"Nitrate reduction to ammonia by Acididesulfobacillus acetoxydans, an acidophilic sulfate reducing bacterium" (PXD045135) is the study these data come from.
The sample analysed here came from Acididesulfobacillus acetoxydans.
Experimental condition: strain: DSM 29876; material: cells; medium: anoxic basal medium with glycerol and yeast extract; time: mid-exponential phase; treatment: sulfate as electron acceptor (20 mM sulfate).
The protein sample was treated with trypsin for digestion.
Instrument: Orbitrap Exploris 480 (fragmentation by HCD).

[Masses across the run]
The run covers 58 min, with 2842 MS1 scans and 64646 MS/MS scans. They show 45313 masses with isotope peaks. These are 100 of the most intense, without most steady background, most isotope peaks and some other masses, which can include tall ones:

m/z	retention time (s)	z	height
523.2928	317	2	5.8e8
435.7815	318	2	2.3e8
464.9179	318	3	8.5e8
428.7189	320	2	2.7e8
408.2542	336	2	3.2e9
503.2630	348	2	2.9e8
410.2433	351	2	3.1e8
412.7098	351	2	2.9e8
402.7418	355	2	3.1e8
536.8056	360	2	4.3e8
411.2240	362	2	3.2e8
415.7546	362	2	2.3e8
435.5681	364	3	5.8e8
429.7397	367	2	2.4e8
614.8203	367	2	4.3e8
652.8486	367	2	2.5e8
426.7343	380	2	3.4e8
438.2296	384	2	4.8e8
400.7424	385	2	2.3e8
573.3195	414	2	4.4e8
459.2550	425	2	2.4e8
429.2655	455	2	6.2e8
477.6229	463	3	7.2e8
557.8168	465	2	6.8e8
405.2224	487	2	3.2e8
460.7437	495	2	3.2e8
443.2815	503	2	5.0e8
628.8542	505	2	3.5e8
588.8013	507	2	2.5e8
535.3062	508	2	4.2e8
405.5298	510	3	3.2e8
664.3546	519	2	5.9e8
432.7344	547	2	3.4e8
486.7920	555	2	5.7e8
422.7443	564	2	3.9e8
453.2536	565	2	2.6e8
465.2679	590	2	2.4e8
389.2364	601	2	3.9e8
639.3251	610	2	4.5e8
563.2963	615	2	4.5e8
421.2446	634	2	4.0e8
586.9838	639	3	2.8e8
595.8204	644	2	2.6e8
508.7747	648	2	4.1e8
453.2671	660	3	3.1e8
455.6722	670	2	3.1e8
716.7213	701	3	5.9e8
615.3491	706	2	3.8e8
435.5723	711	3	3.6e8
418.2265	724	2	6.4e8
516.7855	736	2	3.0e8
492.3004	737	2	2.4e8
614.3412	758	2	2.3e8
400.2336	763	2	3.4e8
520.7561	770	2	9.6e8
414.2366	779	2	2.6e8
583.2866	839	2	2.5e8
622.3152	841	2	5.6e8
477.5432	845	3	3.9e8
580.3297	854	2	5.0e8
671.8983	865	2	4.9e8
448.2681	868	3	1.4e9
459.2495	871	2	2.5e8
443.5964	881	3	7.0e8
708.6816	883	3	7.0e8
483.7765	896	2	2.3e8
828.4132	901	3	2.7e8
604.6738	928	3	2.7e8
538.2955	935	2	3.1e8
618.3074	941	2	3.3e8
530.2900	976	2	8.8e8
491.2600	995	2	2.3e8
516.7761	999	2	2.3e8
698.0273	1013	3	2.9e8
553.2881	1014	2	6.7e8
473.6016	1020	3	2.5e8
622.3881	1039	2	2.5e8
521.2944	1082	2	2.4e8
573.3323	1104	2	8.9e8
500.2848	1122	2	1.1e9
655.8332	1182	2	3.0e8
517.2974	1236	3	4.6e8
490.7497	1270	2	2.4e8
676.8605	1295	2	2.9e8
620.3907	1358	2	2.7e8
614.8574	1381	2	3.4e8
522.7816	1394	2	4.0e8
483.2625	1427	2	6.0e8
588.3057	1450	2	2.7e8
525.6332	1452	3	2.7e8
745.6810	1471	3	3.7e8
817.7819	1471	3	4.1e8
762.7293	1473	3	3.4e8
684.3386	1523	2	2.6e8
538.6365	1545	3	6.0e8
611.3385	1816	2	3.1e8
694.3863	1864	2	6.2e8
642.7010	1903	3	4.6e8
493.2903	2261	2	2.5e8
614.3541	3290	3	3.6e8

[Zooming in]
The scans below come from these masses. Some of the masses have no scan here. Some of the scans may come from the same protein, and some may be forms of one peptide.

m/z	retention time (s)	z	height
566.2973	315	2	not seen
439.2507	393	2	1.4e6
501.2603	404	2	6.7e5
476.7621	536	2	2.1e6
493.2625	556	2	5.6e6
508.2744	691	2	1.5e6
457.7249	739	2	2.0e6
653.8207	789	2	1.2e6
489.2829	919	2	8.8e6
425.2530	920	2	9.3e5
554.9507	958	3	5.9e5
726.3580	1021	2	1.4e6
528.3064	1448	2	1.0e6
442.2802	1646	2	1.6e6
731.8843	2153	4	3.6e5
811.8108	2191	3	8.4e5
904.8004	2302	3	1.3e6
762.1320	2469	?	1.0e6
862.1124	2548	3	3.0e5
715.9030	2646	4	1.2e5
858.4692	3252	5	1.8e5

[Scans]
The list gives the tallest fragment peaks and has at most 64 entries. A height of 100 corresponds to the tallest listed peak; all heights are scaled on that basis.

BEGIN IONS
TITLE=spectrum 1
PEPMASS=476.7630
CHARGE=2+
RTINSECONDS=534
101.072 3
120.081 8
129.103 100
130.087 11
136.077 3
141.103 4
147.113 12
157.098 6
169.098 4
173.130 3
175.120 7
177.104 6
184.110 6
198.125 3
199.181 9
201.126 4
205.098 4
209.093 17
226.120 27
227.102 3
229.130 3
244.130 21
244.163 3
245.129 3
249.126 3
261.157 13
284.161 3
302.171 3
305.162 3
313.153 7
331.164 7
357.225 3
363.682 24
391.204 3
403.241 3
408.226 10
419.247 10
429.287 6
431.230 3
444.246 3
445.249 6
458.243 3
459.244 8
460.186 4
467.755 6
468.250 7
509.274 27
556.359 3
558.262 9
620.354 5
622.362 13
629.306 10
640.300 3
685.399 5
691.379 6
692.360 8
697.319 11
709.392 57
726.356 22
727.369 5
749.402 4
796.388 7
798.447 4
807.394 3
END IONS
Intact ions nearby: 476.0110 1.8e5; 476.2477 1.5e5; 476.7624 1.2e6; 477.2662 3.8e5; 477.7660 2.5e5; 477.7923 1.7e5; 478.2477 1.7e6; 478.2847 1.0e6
Putative peptide: DKSITFNK (secure, 99%)
From: Alcohol dehydrogenase GroES-like domain protein (DEACI_1496, A0A8S0VWG3)
Fragment matches: y_1-H2O (129.103) | y_6 (709.392) | b_2-H2O (226.120) | y_4 (509.274) | b_2 (244.130) | y_2 (261.157) | y_5 (622.362) | y_1 (147.113) | y_1-NH3 (130.087) | y_3 (408.226) | y_7++ (419.247) | imm. F (120.081) | b_6 (692.360) | b_3-H2O (313.153) | b_3 (331.164) | precursor-NH3++ (468.250) | precursor-H2O++ (467.755) | y_6-H2O (691.379) | int. SI (201.126) | int. SIT (302.171) | y_3-NH3 (391.204) | int. SIT-H2O (284.161) | int. SI-CO (173.130) | b_2-NH3 (227.102) | b_4 (444.246) | int. TF (249.126)

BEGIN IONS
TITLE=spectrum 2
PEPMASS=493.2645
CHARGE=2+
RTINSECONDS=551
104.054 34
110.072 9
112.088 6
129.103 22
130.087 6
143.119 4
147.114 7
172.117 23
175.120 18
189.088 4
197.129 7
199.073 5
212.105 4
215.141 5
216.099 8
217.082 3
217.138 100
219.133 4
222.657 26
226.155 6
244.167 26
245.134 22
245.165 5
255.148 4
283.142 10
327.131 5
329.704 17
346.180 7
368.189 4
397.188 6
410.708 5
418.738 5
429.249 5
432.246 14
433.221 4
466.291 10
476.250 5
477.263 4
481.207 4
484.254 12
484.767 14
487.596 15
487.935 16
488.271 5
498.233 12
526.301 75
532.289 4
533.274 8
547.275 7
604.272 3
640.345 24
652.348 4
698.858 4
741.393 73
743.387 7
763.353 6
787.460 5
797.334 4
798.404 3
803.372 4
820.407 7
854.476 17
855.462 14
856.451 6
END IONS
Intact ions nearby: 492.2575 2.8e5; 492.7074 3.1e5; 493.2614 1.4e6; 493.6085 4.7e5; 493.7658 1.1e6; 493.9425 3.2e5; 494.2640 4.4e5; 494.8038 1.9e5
Putative peptide: MLTNPGGAPK (secure, 99%)
From: Transcriptional regulator (DEACI_1937, A0A8S0WNG9)
Fragment matches: a_2 (217.138) | y_6 (526.301) | y_8 (741.393) | imm. M (104.054) | y_2 (244.167) | y_7 (640.345) | y_1-H2O (129.103) | b_2 (245.134) | y_9 (854.476) | precursor-H2O++ (484.254) | int. PGGA (283.142) | int. TN (216.099) | y_1 (147.114) | int. LT-H2O (197.129) | b_3 (346.180) | y_1-NH3 (130.087) | y_2-H2O (226.155) | int. LT (215.141) | y_5 (429.249) | y_9-H2O++ (418.738) | int. NP (212.105)

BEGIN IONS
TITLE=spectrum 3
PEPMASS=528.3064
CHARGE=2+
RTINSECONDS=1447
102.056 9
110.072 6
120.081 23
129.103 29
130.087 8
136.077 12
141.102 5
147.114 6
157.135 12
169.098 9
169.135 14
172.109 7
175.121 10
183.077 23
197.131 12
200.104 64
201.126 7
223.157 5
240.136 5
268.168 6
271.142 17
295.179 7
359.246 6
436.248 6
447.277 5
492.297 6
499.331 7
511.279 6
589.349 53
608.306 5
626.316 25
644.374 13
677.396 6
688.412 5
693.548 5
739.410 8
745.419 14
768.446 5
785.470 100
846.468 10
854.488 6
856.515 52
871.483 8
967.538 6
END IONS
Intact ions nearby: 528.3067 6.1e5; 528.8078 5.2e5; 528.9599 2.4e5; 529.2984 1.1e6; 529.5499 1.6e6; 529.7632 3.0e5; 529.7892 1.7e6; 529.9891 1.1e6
Putative peptide: AQAPVPGIFR (secure, 99%)
From: 7,8-dihydroneopterin aldolase (DEACI_0550, A0A8S0XAI9)
Fragment matches: y_7 (785.470) | b_2 (200.104) | y_5 (589.349) | y_8 (856.515) | imm. F (120.081) | b_2-NH3 (183.077) | b_3 (271.142) | int. PV-CO (169.135) | int. PV (197.131) | y_1 (175.121) | int. AP (169.098) | a_2 (172.109) | y_5++ (295.179) | y_9-NH3 (967.538) | y_4 (492.297) | int. APV (268.168) | y_7-NH3 (768.446) | y_6 (688.412) | int. AP-CO (141.102)
Looks chimeric with: KGEPVDITTDGLLAR [z=3] - y_3 (359.246) | b_6 (626.316) | y_6 (644.374) | b_7 (739.410)

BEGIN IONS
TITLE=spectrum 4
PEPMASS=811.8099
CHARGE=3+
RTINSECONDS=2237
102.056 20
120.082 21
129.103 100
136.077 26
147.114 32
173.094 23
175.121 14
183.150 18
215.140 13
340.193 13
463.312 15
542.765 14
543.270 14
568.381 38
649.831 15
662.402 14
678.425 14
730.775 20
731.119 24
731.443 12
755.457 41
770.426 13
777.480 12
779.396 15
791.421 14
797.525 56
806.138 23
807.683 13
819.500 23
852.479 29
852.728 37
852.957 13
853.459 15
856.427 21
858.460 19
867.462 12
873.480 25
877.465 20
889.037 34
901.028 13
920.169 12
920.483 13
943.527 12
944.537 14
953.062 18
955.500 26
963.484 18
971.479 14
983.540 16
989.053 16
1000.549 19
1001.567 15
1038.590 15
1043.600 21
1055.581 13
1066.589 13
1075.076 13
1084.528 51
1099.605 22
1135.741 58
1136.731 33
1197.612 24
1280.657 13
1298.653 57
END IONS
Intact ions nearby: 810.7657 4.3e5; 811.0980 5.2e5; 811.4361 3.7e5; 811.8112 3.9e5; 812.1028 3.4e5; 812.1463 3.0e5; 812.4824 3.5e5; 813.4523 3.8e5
Putative peptide: AGDLRVEDVELTPLKPLEVLVK (probable, 90%)
From: Alcohol dehydrogenase GroES-like domain protein (DEACI_1496, A0A8S0VWG3)
Fragment matches: y_1-H2O (129.103) | y_10 (1135.741) | b_12 (1298.653) | y_7 (797.525) | b_10 (1084.528) | y_10++ (568.381) | y_1 (147.114) | b_9 (955.500) | b_11 (1197.612) | precursor-NH3+++ (806.138) | b_8 (856.427) | imm. E (102.056) | y_19+++ (730.775) | b_16-H2O++ (858.460) | b_12++ (649.831) | y_8++ (463.312) | b_10++ M+1 (543.270) | b_10++ (542.765) | b_12-H2O (1280.657) | y_13-NH3++ (731.443) | b_16++ (867.462)

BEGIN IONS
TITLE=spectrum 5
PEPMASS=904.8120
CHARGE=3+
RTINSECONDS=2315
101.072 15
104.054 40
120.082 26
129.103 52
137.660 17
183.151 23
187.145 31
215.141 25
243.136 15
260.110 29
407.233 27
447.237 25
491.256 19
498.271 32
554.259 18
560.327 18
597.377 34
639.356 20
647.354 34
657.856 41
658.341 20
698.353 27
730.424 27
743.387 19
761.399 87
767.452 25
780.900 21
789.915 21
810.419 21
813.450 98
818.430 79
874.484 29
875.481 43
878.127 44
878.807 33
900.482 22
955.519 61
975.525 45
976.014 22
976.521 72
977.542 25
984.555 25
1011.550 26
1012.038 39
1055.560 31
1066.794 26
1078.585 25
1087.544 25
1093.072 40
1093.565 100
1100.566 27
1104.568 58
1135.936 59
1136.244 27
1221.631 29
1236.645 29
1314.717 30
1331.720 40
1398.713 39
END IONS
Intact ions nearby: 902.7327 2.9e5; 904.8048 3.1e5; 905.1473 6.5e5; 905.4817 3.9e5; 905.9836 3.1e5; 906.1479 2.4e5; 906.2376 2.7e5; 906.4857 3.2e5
Putative peptide: KLGANIGINSSLDDPIETLNSLTNGR (probable, 90%)
From: Alcohol dehydrogenase GroES-like domain protein (DEACI_1496, A0A8S0VWG3)
Fragment matches: y_7 (761.399) | b_19++ (976.521) | y_10 (1104.568) | y_9 (975.525) | y_12++ (657.856) | b_14 (1398.713) | b_6 (597.377) | y_6 (647.354) | y_12 (1314.717) | y_8 (874.484) | y_4 (447.237) | y_10-NH3 (1087.544) | y_7-H2O (743.387) | y_5 (560.327)

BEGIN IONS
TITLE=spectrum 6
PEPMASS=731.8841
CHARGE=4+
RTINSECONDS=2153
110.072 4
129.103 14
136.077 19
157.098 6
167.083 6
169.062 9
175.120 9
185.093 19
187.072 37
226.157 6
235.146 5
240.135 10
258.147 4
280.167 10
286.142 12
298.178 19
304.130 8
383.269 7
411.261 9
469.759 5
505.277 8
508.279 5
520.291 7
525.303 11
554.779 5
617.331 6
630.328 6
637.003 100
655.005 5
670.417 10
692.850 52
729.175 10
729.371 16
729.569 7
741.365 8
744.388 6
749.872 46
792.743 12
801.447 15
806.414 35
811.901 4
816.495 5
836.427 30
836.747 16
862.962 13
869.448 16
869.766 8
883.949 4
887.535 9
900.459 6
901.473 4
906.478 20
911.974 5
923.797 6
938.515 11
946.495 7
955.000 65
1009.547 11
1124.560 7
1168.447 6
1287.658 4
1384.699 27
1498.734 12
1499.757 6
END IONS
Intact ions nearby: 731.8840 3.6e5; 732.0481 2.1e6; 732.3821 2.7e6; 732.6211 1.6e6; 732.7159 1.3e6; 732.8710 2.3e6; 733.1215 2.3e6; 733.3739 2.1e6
Putative peptide: APLTIGHEFSGEVVDIGSDVVGWQKGAR (uncertain, 55%)
From: Alcohol dehydrogenase GroES-like domain protein (DEACI_1496, A0A8S0VWG3), if the peptide is right
Fragment matches: y_5++ (280.167) | y_1 (175.120) | y_12++ (630.328) | y_14++ (744.388) | imm. H (110.072)
Looks chimeric with: EGVPSIINPYDAHALEEAIR [z=3] - b_2 (187.072) | b_3 (286.142) | y_7 (801.447) | y_9 (1009.547) | y_13 (1498.734)

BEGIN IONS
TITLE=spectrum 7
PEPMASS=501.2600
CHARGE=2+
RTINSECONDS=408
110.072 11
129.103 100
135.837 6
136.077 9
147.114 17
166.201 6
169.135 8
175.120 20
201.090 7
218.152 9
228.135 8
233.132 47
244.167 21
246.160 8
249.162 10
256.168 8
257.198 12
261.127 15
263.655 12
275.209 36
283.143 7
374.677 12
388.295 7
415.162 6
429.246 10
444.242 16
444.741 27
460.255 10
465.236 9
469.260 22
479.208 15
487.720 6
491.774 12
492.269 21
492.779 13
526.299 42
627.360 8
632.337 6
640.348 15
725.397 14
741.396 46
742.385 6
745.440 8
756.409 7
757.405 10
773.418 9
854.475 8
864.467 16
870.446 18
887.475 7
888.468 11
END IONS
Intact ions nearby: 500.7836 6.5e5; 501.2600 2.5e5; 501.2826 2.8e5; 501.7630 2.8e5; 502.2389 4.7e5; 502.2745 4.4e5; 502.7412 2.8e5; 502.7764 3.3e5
Against scan 2, this peptide measures about 15.99 Da heavier. Recurring here: scan 2's y_1, y_2, y_5, y_6, y_7, y_8 and y_9. Shifted by that mass: scan 2's b_2 to 261.127.
Putative peptide: M(ox)LTNPGGAPK (secure, 99%)
From: Transcriptional regulator (DEACI_1937, A0A8S0WNG9)
Fragment matches: y_1-H2O (129.103) | a_2 (233.132) | y_8 (741.396) | y_6 (526.299) | precursor-CH4SO++ (469.260) | y_2 (244.167) | y_1 (147.114) | y_7 (640.348) | b_2 (261.127) | y_6++ (263.655) | y_5 (429.246) | y_9 (854.475) | int. PGGA (283.143)

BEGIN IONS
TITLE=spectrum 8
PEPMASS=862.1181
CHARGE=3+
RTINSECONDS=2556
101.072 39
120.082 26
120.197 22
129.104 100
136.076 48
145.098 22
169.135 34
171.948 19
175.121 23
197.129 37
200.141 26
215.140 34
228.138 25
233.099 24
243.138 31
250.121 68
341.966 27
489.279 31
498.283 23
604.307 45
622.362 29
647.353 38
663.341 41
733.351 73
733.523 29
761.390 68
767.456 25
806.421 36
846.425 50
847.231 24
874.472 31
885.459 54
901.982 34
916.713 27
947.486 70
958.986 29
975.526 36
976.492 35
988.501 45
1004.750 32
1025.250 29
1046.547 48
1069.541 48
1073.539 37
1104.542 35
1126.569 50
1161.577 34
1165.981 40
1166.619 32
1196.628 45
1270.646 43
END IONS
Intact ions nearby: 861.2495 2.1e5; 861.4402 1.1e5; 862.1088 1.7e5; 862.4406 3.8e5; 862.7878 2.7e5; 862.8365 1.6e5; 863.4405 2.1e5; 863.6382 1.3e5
Relative to scan 5, this peptide measures about 128.08 Da lighter. Recurring here: scan 5's y_6, y_7, y_8 and y_9. Moved by the same mass: that scan's b_14 to 1270.646 (b_13 here).
Putative peptide: LGANIGINSSLDDPIETLNSLTNGR (probable, 90%)
From: Alcohol dehydrogenase GroES-like domain protein (DEACI_1496, A0A8S0VWG3)
Fragment matches: y_7 (761.390) | b_13 (1270.646) | y_6 (647.353) | y_9 (975.526) | y_10 (1104.542) | y_8 (874.472) | b_7-NH3 (622.362) | y_1 (175.121)
Looks chimeric with: EILDSRGNPTIEVDVTLEDGSLGR [z=3] - y_5 (489.279) | y_6 (604.307) | y_7 (733.351) | y_9 (947.486) | y_10 (1046.547) | y_11 (1161.577) | b_11 (1196.628)

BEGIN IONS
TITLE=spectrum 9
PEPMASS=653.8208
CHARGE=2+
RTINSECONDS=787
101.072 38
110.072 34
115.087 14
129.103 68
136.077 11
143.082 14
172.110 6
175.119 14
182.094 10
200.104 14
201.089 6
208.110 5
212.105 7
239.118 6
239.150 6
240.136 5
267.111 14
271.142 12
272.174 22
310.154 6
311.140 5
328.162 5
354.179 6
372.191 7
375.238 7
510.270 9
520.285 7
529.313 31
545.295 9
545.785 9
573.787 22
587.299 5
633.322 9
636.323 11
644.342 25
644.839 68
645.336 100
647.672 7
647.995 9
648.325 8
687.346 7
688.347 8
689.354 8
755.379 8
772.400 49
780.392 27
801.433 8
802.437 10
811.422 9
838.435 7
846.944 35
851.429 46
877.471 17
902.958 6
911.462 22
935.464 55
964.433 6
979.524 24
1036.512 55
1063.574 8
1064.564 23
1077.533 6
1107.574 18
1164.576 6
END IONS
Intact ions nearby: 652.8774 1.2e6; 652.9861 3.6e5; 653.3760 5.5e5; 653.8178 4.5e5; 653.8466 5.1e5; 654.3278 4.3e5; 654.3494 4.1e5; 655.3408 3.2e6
Putative peptide: AAQTYQDSGLPR (probable, 90%)
From: 2Fe-2S ferredoxin-type iron-sulfur binding domain protein (DEACI_1596, A0A8S0VWJ5)
Fragment matches: y_9 (1036.512) | y_8 (935.464) | y_7 (772.400) | imm. Q (101.072) | y_5 (529.313) | y_6 (644.342) | y_2 (272.174) | y_10-H2O++ (573.787) | y_1 (175.119) | a_2 (115.087) | b_2 (143.082) | b_3 (271.142) | imm. Y (136.077) | y_7-NH3 (755.379) | b_4 (372.191) | b_4-H2O (354.179) | y_10 (1164.576)

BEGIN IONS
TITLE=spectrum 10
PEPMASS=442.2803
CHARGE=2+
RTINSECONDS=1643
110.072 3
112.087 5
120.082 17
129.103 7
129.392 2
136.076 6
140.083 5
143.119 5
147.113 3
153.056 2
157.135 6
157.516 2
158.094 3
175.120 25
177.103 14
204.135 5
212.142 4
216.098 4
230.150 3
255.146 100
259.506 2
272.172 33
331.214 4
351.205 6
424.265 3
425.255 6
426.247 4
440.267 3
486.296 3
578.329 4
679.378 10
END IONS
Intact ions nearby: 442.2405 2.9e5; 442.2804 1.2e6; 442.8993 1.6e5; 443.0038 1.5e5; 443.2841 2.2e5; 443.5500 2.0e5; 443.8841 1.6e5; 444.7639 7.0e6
Putative peptide: unidentified

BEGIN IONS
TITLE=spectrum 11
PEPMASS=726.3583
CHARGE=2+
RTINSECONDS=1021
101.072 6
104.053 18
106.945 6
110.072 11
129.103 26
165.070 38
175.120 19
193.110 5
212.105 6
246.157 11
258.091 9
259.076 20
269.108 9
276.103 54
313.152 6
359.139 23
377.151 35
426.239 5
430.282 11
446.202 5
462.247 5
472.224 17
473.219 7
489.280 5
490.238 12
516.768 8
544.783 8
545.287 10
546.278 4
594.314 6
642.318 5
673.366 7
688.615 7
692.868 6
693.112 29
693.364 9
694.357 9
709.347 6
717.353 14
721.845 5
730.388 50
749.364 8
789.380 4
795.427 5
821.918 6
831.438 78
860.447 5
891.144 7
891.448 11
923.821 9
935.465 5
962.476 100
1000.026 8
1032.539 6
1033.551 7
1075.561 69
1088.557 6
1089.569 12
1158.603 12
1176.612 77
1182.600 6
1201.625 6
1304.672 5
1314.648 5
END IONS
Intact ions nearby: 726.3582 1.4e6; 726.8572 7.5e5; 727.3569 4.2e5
Putative peptide: M(ox)QTLMTGNEAIAR (secure, 99%)
From: Indolepyruvate oxidoreductase subunit IorA (DEACI_1777, A0A8S0WN83)
Fragment matches: y_9 (962.476) | y_8 (831.438) | y_11 (1176.612) | y_10 (1075.561) | b_2 (276.103) | y_7 (730.388) | b_3 (377.151) | b_3-H2O (359.139) | b_2-NH3 (259.076) | y_1 (175.120) | imm. M (104.053) | b_4-H2O (472.224) | precursor-H2O++ (717.353) | b_4 (490.238) | y_11-H2O (1158.603) | y_4 (430.282) | y_2 (246.157) | b_2-H2O (258.091) | precursor-CH4SO++ (694.357) | y_6 (673.366) | imm. Q (101.072) | b_3-CH4SO (313.152) | b_2-CH4SO (212.105) | y_12 (1304.672) | b_4-CH4SO (426.239)

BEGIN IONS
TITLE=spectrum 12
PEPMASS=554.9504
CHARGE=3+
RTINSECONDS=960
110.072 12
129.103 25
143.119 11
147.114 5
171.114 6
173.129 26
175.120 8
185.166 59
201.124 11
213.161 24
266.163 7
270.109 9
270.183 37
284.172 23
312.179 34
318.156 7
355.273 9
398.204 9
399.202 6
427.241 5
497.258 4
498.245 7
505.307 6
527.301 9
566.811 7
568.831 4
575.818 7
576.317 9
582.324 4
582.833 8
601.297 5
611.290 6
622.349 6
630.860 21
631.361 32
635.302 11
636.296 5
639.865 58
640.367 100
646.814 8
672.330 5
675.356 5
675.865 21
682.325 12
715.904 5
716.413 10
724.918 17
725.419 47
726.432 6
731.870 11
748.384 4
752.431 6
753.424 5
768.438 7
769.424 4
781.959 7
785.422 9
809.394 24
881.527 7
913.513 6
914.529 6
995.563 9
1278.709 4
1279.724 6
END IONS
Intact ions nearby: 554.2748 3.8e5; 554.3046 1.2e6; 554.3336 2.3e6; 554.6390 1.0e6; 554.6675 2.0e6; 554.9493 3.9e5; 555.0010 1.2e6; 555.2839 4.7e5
Putative peptide: SIVAAFAGHPEEAHAR (probable, 90%)
From: Transcriptional regulator (DEACI_1937, A0A8S0WNG9)
Fragment matches: a_2 (173.129) | y_7 (809.394) | imm. H (110.072) | y_13++ (682.325) | b_2 (201.124) | y_14++ (731.870) | y_1 (175.120) | y_12++ (646.814) | y_11++ (611.290)
Looks chimeric with: SLREDALKLHADHR [z=3] - y_2 (312.179) | y_4 (498.245) | b_5 (601.297) | y_5 (635.302) | b_6 (672.330) | y_6 (748.384) | b_7 (785.422) | b_8 (913.513)

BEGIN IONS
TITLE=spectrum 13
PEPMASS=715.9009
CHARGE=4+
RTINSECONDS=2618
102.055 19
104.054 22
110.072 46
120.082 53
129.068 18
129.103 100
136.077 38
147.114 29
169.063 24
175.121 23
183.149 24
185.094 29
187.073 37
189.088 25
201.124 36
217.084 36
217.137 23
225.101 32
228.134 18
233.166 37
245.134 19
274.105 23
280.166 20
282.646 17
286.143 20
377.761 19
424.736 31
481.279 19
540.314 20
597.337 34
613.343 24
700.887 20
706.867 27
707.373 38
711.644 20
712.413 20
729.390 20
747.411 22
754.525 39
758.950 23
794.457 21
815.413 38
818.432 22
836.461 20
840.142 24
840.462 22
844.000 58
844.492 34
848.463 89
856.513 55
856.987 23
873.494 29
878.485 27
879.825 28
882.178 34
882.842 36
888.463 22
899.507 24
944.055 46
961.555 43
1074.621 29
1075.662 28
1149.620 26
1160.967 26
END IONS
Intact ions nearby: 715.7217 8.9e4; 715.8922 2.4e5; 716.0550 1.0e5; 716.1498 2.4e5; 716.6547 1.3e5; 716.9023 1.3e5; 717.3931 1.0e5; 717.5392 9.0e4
Putative peptide: TDGAMAEFVKVPVTNLLLLPDKVSFR (probable, 90%)
From: Alcohol dehydrogenase GroES-like domain protein (DEACI_1496, A0A8S0VWG3)
Fragment matches: y_7 (848.463) | y_15++ (856.513) | imm. F (120.082) | y_8 (961.555) | b_2 (217.084) | y_24+++ (882.178) | y_7++ (424.736) | y_9 (1074.621) | a_2 (189.088) | b_3 (274.105) | y_1 (175.121) | imm. M (104.054) | precursor-NH3++++ (711.644) | imm. E (102.055) | y_8++ (481.279)

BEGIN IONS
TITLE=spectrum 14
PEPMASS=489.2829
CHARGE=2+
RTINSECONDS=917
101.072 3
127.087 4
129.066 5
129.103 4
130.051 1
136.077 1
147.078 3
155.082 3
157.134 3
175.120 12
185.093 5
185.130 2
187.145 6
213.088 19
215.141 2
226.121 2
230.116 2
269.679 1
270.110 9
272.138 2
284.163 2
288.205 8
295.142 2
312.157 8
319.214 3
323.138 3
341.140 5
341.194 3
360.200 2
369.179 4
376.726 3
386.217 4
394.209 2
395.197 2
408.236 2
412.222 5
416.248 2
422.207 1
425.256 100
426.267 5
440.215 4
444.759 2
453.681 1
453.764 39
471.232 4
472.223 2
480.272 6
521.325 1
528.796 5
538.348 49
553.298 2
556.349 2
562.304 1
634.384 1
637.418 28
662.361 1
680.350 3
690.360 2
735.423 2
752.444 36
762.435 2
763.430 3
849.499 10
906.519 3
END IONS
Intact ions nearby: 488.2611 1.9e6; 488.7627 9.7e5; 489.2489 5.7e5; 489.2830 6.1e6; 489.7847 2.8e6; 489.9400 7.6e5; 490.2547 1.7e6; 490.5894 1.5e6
Putative peptide: AGPDVIHLR (secure, 99%)
From: 7,8-dihydroneopterin aldolase (DEACI_0550, A0A8S0XAI9)
Fragment matches: y_4 (538.348) | y_8++ (453.764) | y_6 (752.444) | y_5 (637.418) | int. PD (213.088) | y_1 (175.120) | y_7 (849.499) | int. GPD (270.110) | int. PDV (312.157) | y_2 (288.205) | precursor-H2O++ (480.272) | a_5 (412.222) | int. PD-CO (185.093) | b_2 (129.066) | b_5 (440.215) | int. GPDV (369.179) | int. GP-CO (127.087) | int. GP (155.082) | y_5++ (319.214) | y_6++ (376.726) | y_8 (906.519) | a_2 (101.072) | b_4-H2O (323.138) | y_7-H2O++ (416.248) | y_8-H2O++ (444.759) | b_3 (226.121) | b_7 (690.360) | y_6-NH3 (735.423) | y_3-NH3 (408.236) | b_6 (553.298) | y_4++ (269.679) | y_4-NH3 (521.325) | b_5-H2O (422.207) | a_7 (662.361) | int. PDVIH (562.304)

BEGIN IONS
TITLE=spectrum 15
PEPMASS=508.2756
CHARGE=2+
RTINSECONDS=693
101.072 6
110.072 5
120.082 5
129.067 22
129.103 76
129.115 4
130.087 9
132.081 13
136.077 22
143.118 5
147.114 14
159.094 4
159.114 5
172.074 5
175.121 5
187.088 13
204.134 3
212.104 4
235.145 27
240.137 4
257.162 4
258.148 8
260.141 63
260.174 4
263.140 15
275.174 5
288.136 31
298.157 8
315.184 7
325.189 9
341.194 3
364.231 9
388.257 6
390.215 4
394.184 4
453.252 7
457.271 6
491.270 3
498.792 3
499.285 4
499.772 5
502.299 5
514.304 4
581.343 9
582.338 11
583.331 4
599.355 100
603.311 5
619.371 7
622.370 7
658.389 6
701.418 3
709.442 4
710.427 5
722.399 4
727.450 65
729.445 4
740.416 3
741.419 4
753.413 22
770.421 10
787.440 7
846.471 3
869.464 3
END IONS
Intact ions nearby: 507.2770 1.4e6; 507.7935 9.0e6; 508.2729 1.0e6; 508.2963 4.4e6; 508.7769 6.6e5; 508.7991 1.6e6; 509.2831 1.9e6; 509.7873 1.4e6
Putative peptide: YVMLPAHGK (secure, 99%)
From: Indolepyruvate oxidoreductase subunit IorA (DEACI_1777, A0A8S0WN83)
Fragment matches: y_1-H2O (129.103) | a_2 (235.145) | imm. Y (136.077) | y_7 (753.413) | b_2 (263.140) | y_1 (147.114) | y_1-NH3 (130.087) | y_6 (622.370) | imm. H (110.072) | b_3 (394.184) | y_3 (341.194) | y_2 (204.134)
Looks chimeric with: TWKPNLQK [z=2] - y_2 (275.174) | b_2 (288.136) | y_3 (388.257) | y_4 (502.299) | y_5 (599.355) | y_6 (727.450) | b_6 (740.416)

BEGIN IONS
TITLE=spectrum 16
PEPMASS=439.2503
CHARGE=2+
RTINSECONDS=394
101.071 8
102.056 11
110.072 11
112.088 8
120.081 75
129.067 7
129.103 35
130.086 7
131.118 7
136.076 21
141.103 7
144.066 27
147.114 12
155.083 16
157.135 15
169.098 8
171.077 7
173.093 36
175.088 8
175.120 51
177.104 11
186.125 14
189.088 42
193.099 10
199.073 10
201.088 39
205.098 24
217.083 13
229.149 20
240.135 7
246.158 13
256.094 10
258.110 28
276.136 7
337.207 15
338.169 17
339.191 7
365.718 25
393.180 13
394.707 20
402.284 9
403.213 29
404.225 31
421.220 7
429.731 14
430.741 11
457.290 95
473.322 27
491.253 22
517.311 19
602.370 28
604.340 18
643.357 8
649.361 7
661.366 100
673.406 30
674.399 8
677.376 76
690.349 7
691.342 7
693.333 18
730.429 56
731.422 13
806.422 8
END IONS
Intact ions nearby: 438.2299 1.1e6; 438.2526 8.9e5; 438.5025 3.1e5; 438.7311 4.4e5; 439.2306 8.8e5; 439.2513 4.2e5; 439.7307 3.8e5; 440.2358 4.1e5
Putative peptide: FGAEAVKR (secure, 99%)
From: Transcriptional regulator (DEACI_1937, A0A8S0WNG9)
Fragment matches: imm. F (120.081) | y_7 (730.429) | y_1 (175.120) | y_6 (673.406) | y_5 (602.370) | int. GAE (258.110) | y_4 (473.322) | y_7++ (365.718) | b_2 (205.098) | y_6++ (337.207) | imm. E (102.056) | a_2 (177.104) | precursor-NH3++ (430.741) | y_3 (402.284) | imm. R-NH3 (112.088) | b_3 (276.136)

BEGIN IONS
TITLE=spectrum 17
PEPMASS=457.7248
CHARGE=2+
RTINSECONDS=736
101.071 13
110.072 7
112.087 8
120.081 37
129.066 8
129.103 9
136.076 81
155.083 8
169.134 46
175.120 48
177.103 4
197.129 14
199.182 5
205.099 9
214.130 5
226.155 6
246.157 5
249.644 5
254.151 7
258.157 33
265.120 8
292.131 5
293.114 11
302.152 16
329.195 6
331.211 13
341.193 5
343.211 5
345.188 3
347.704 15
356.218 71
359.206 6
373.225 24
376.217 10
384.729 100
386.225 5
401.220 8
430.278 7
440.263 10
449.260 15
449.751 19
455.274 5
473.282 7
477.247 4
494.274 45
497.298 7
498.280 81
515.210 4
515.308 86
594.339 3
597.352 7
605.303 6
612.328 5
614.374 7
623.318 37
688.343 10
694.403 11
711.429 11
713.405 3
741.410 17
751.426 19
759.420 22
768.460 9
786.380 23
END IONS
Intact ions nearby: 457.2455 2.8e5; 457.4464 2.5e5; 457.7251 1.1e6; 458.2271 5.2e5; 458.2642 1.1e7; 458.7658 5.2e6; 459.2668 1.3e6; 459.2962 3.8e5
Putative peptide: GAYEYGVR (secure, 99%)
From: Indolepyruvate oxidoreductase subunit IorA (DEACI_1777, A0A8S0WN83)
Fragment matches: imm. Y (136.076) | y_1 (175.120) | y_4 (494.274) | y_5 (623.318) | y_6 (786.380) | y_3 (331.211) | a_2 (101.071) | b_2 (129.066) | imm. R-NH3 (112.087) | y_5-H2O (605.303) | b_3 (292.131) | y_4-NH3 (477.247)

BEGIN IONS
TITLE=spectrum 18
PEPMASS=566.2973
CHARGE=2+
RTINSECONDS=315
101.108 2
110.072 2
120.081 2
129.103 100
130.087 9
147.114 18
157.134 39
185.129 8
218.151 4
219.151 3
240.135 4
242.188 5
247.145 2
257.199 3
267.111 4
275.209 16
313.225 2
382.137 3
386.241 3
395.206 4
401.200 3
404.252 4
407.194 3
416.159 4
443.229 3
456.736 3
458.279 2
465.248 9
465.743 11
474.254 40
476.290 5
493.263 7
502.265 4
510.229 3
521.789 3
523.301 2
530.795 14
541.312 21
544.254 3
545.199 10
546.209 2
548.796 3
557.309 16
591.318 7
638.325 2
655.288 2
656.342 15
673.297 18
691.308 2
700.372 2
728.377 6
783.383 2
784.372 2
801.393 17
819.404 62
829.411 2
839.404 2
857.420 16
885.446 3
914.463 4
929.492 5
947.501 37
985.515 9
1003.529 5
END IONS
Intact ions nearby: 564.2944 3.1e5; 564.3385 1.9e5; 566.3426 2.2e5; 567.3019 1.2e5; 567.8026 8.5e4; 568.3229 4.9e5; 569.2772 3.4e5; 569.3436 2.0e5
Putative peptide: FVSHKAEDAK (probable, 90%)
From: Transcriptional regulator (DEACI_1937, A0A8S0WNG9)
Fragment matches: y_1-H2O (129.103) | y_1 (147.114) | y_1-NH3 (130.087) | y_2 (218.151) | y_8 (885.446) | a_2 (219.151) | y_8++ (443.229) | imm. F (120.081) | b_2 (247.145) | imm. K (101.108) | imm. H (110.072)

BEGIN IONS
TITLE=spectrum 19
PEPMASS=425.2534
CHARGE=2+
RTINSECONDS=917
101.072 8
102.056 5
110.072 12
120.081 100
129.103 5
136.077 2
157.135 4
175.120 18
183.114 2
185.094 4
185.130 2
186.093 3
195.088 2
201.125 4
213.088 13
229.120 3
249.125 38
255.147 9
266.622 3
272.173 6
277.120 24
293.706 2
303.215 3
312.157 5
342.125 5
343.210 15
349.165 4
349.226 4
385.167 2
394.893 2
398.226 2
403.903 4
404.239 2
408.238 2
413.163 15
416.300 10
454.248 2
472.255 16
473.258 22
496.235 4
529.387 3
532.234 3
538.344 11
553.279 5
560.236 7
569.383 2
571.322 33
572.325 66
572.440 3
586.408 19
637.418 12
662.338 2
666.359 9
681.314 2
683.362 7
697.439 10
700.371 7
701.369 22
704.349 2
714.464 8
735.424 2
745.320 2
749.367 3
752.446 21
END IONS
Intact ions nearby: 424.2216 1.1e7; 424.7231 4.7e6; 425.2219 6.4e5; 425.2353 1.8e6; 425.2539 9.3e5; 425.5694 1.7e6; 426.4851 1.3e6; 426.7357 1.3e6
Relative to scan 14, the neutral mass is about 128.06 Da lighter. The two peak together, so the shorter may have broken off the longer in the ion source. Recurring here: that scan's y_1, y_4, y_5 and y_6. Moved by the same mass: scan 14's b_5 to 312.157 (b_3 here).
Putative peptide: PDVIHLR (probable, 90%)
From: 7,8-dihydroneopterin aldolase (DEACI_0550, A0A8S0XAI9)
Fragment matches: y_6 (752.446) | y_1 (175.120) | b_2 (213.088) | imm. H (110.072) | y_5 (637.418) | y_4 (538.344) | b_3 (312.157) | a_2 (185.094) | y_3-NH3 (408.238) | y_6-NH3 (735.424)

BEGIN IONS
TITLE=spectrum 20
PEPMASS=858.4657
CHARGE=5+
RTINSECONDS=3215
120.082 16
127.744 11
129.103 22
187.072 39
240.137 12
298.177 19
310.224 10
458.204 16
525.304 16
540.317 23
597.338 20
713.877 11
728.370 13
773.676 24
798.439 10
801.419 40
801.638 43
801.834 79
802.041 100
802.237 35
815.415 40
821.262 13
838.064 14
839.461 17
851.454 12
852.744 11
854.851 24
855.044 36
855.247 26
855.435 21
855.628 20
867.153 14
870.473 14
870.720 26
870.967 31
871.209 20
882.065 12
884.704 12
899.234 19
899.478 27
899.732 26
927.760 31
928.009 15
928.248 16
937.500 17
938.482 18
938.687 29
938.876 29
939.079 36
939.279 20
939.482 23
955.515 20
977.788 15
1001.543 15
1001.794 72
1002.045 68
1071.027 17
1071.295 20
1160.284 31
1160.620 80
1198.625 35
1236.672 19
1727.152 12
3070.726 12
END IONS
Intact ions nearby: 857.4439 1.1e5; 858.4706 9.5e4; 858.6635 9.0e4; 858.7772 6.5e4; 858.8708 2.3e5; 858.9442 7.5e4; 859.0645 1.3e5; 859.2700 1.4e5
Putative peptide: no peptide assigned

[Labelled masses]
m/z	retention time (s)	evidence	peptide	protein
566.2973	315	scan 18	FVSHKAEDAK	Transcriptional regulator (A0A8S0WNG9)
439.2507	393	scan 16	FGAEAVKR	Transcriptional regulator (A0A8S0WNG9)
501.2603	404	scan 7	M(ox)LTNPGGAPK	Transcriptional regulator (A0A8S0WNG9)
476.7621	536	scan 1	DKSITFNK	Alcohol dehydrogenase GroES-like domain protein (A0A8S0VWG3)
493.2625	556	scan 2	MLTNPGGAPK	Transcriptional regulator (A0A8S0WNG9)
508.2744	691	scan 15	YVMLPAHGK	Indolepyruvate oxidoreductase subunit IorA (A0A8S0WN83)
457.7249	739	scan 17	GAYEYGVR	Indolepyruvate oxidoreductase subunit IorA (A0A8S0WN83)
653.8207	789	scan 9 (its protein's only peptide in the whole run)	AAQTYQDSGLPR	2Fe-2S ferredoxin-type iron-sulfur binding domain protein (A0A8S0VWJ5) (rests on one peptide)
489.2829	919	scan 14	AGPDVIHLR	7,8-dihydroneopterin aldolase (A0A8S0XAI9)
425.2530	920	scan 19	PDVIHLR	7,8-dihydroneopterin aldolase (A0A8S0XAI9)
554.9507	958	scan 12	SIVAAFAGHPEEAHAR	Transcriptional regulator (A0A8S0WNG9)
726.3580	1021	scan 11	M(ox)QTLMTGNEAIAR	Indolepyruvate oxidoreductase subunit IorA (A0A8S0WN83)
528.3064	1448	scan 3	AQAPVPGIFR	7,8-dihydroneopterin aldolase (A0A8S0XAI9)
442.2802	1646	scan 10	unlabelled	-
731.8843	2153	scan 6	APLTIGHEFSGEVVDIGSDVVGWQKGAR (uncertain)	Alcohol dehydrogenase GroES-like domain protein (A0A8S0VWG3), if the peptide is right
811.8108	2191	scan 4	AGDLRVEDVELTPLKPLEVLVK	Alcohol dehydrogenase GroES-like domain protein (A0A8S0VWG3)
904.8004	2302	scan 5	KLGANIGINSSLDDPIETLNSLTNGR	Alcohol dehydrogenase GroES-like domain protein (A0A8S0VWG3)
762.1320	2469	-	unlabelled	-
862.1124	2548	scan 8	LGANIGINSSLDDPIETLNSLTNGR	Alcohol dehydrogenase GroES-like domain protein (A0A8S0VWG3)
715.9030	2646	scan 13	TDGAMAEFVKVPVTNLLLLPDKVSFR	Alcohol dehydrogenase GroES-like domain protein (A0A8S0VWG3)
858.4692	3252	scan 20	unlabelled	-

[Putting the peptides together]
- Scans 1, 4, 5, 8 and 13: 5 peptides of Alcohol dehydrogenase GroES-like domain protein (DEACI_1496, A0A8S0VWG3). These scans cover residues 9-30, 112-137, 203-228 and 335-342 of its 352 residues. Scan 6 may belong here too.
- Scans 2, 7, 12, 16 and 18: 4 peptides of Transcriptional regulator (DEACI_1937, A0A8S0WNG9). These scans cover residues 117-124, 127-136, 243-258 and 328-337 of its 424 residues.
- Scans 3, 14 and 19: 3 peptides of 7,8-dihydroneopterin aldolase (DEACI_0550, A0A8S0XAI9). These scans cover residues 5-13 and 105-114 of its 133 residues.
- Scans 11, 15 and 17: 3 peptides of Indolepyruvate oxidoreductase subunit IorA (DEACI_1777, A0A8S0WN83). These scans cover residues 1-21 and 189-197 of its 575 residues.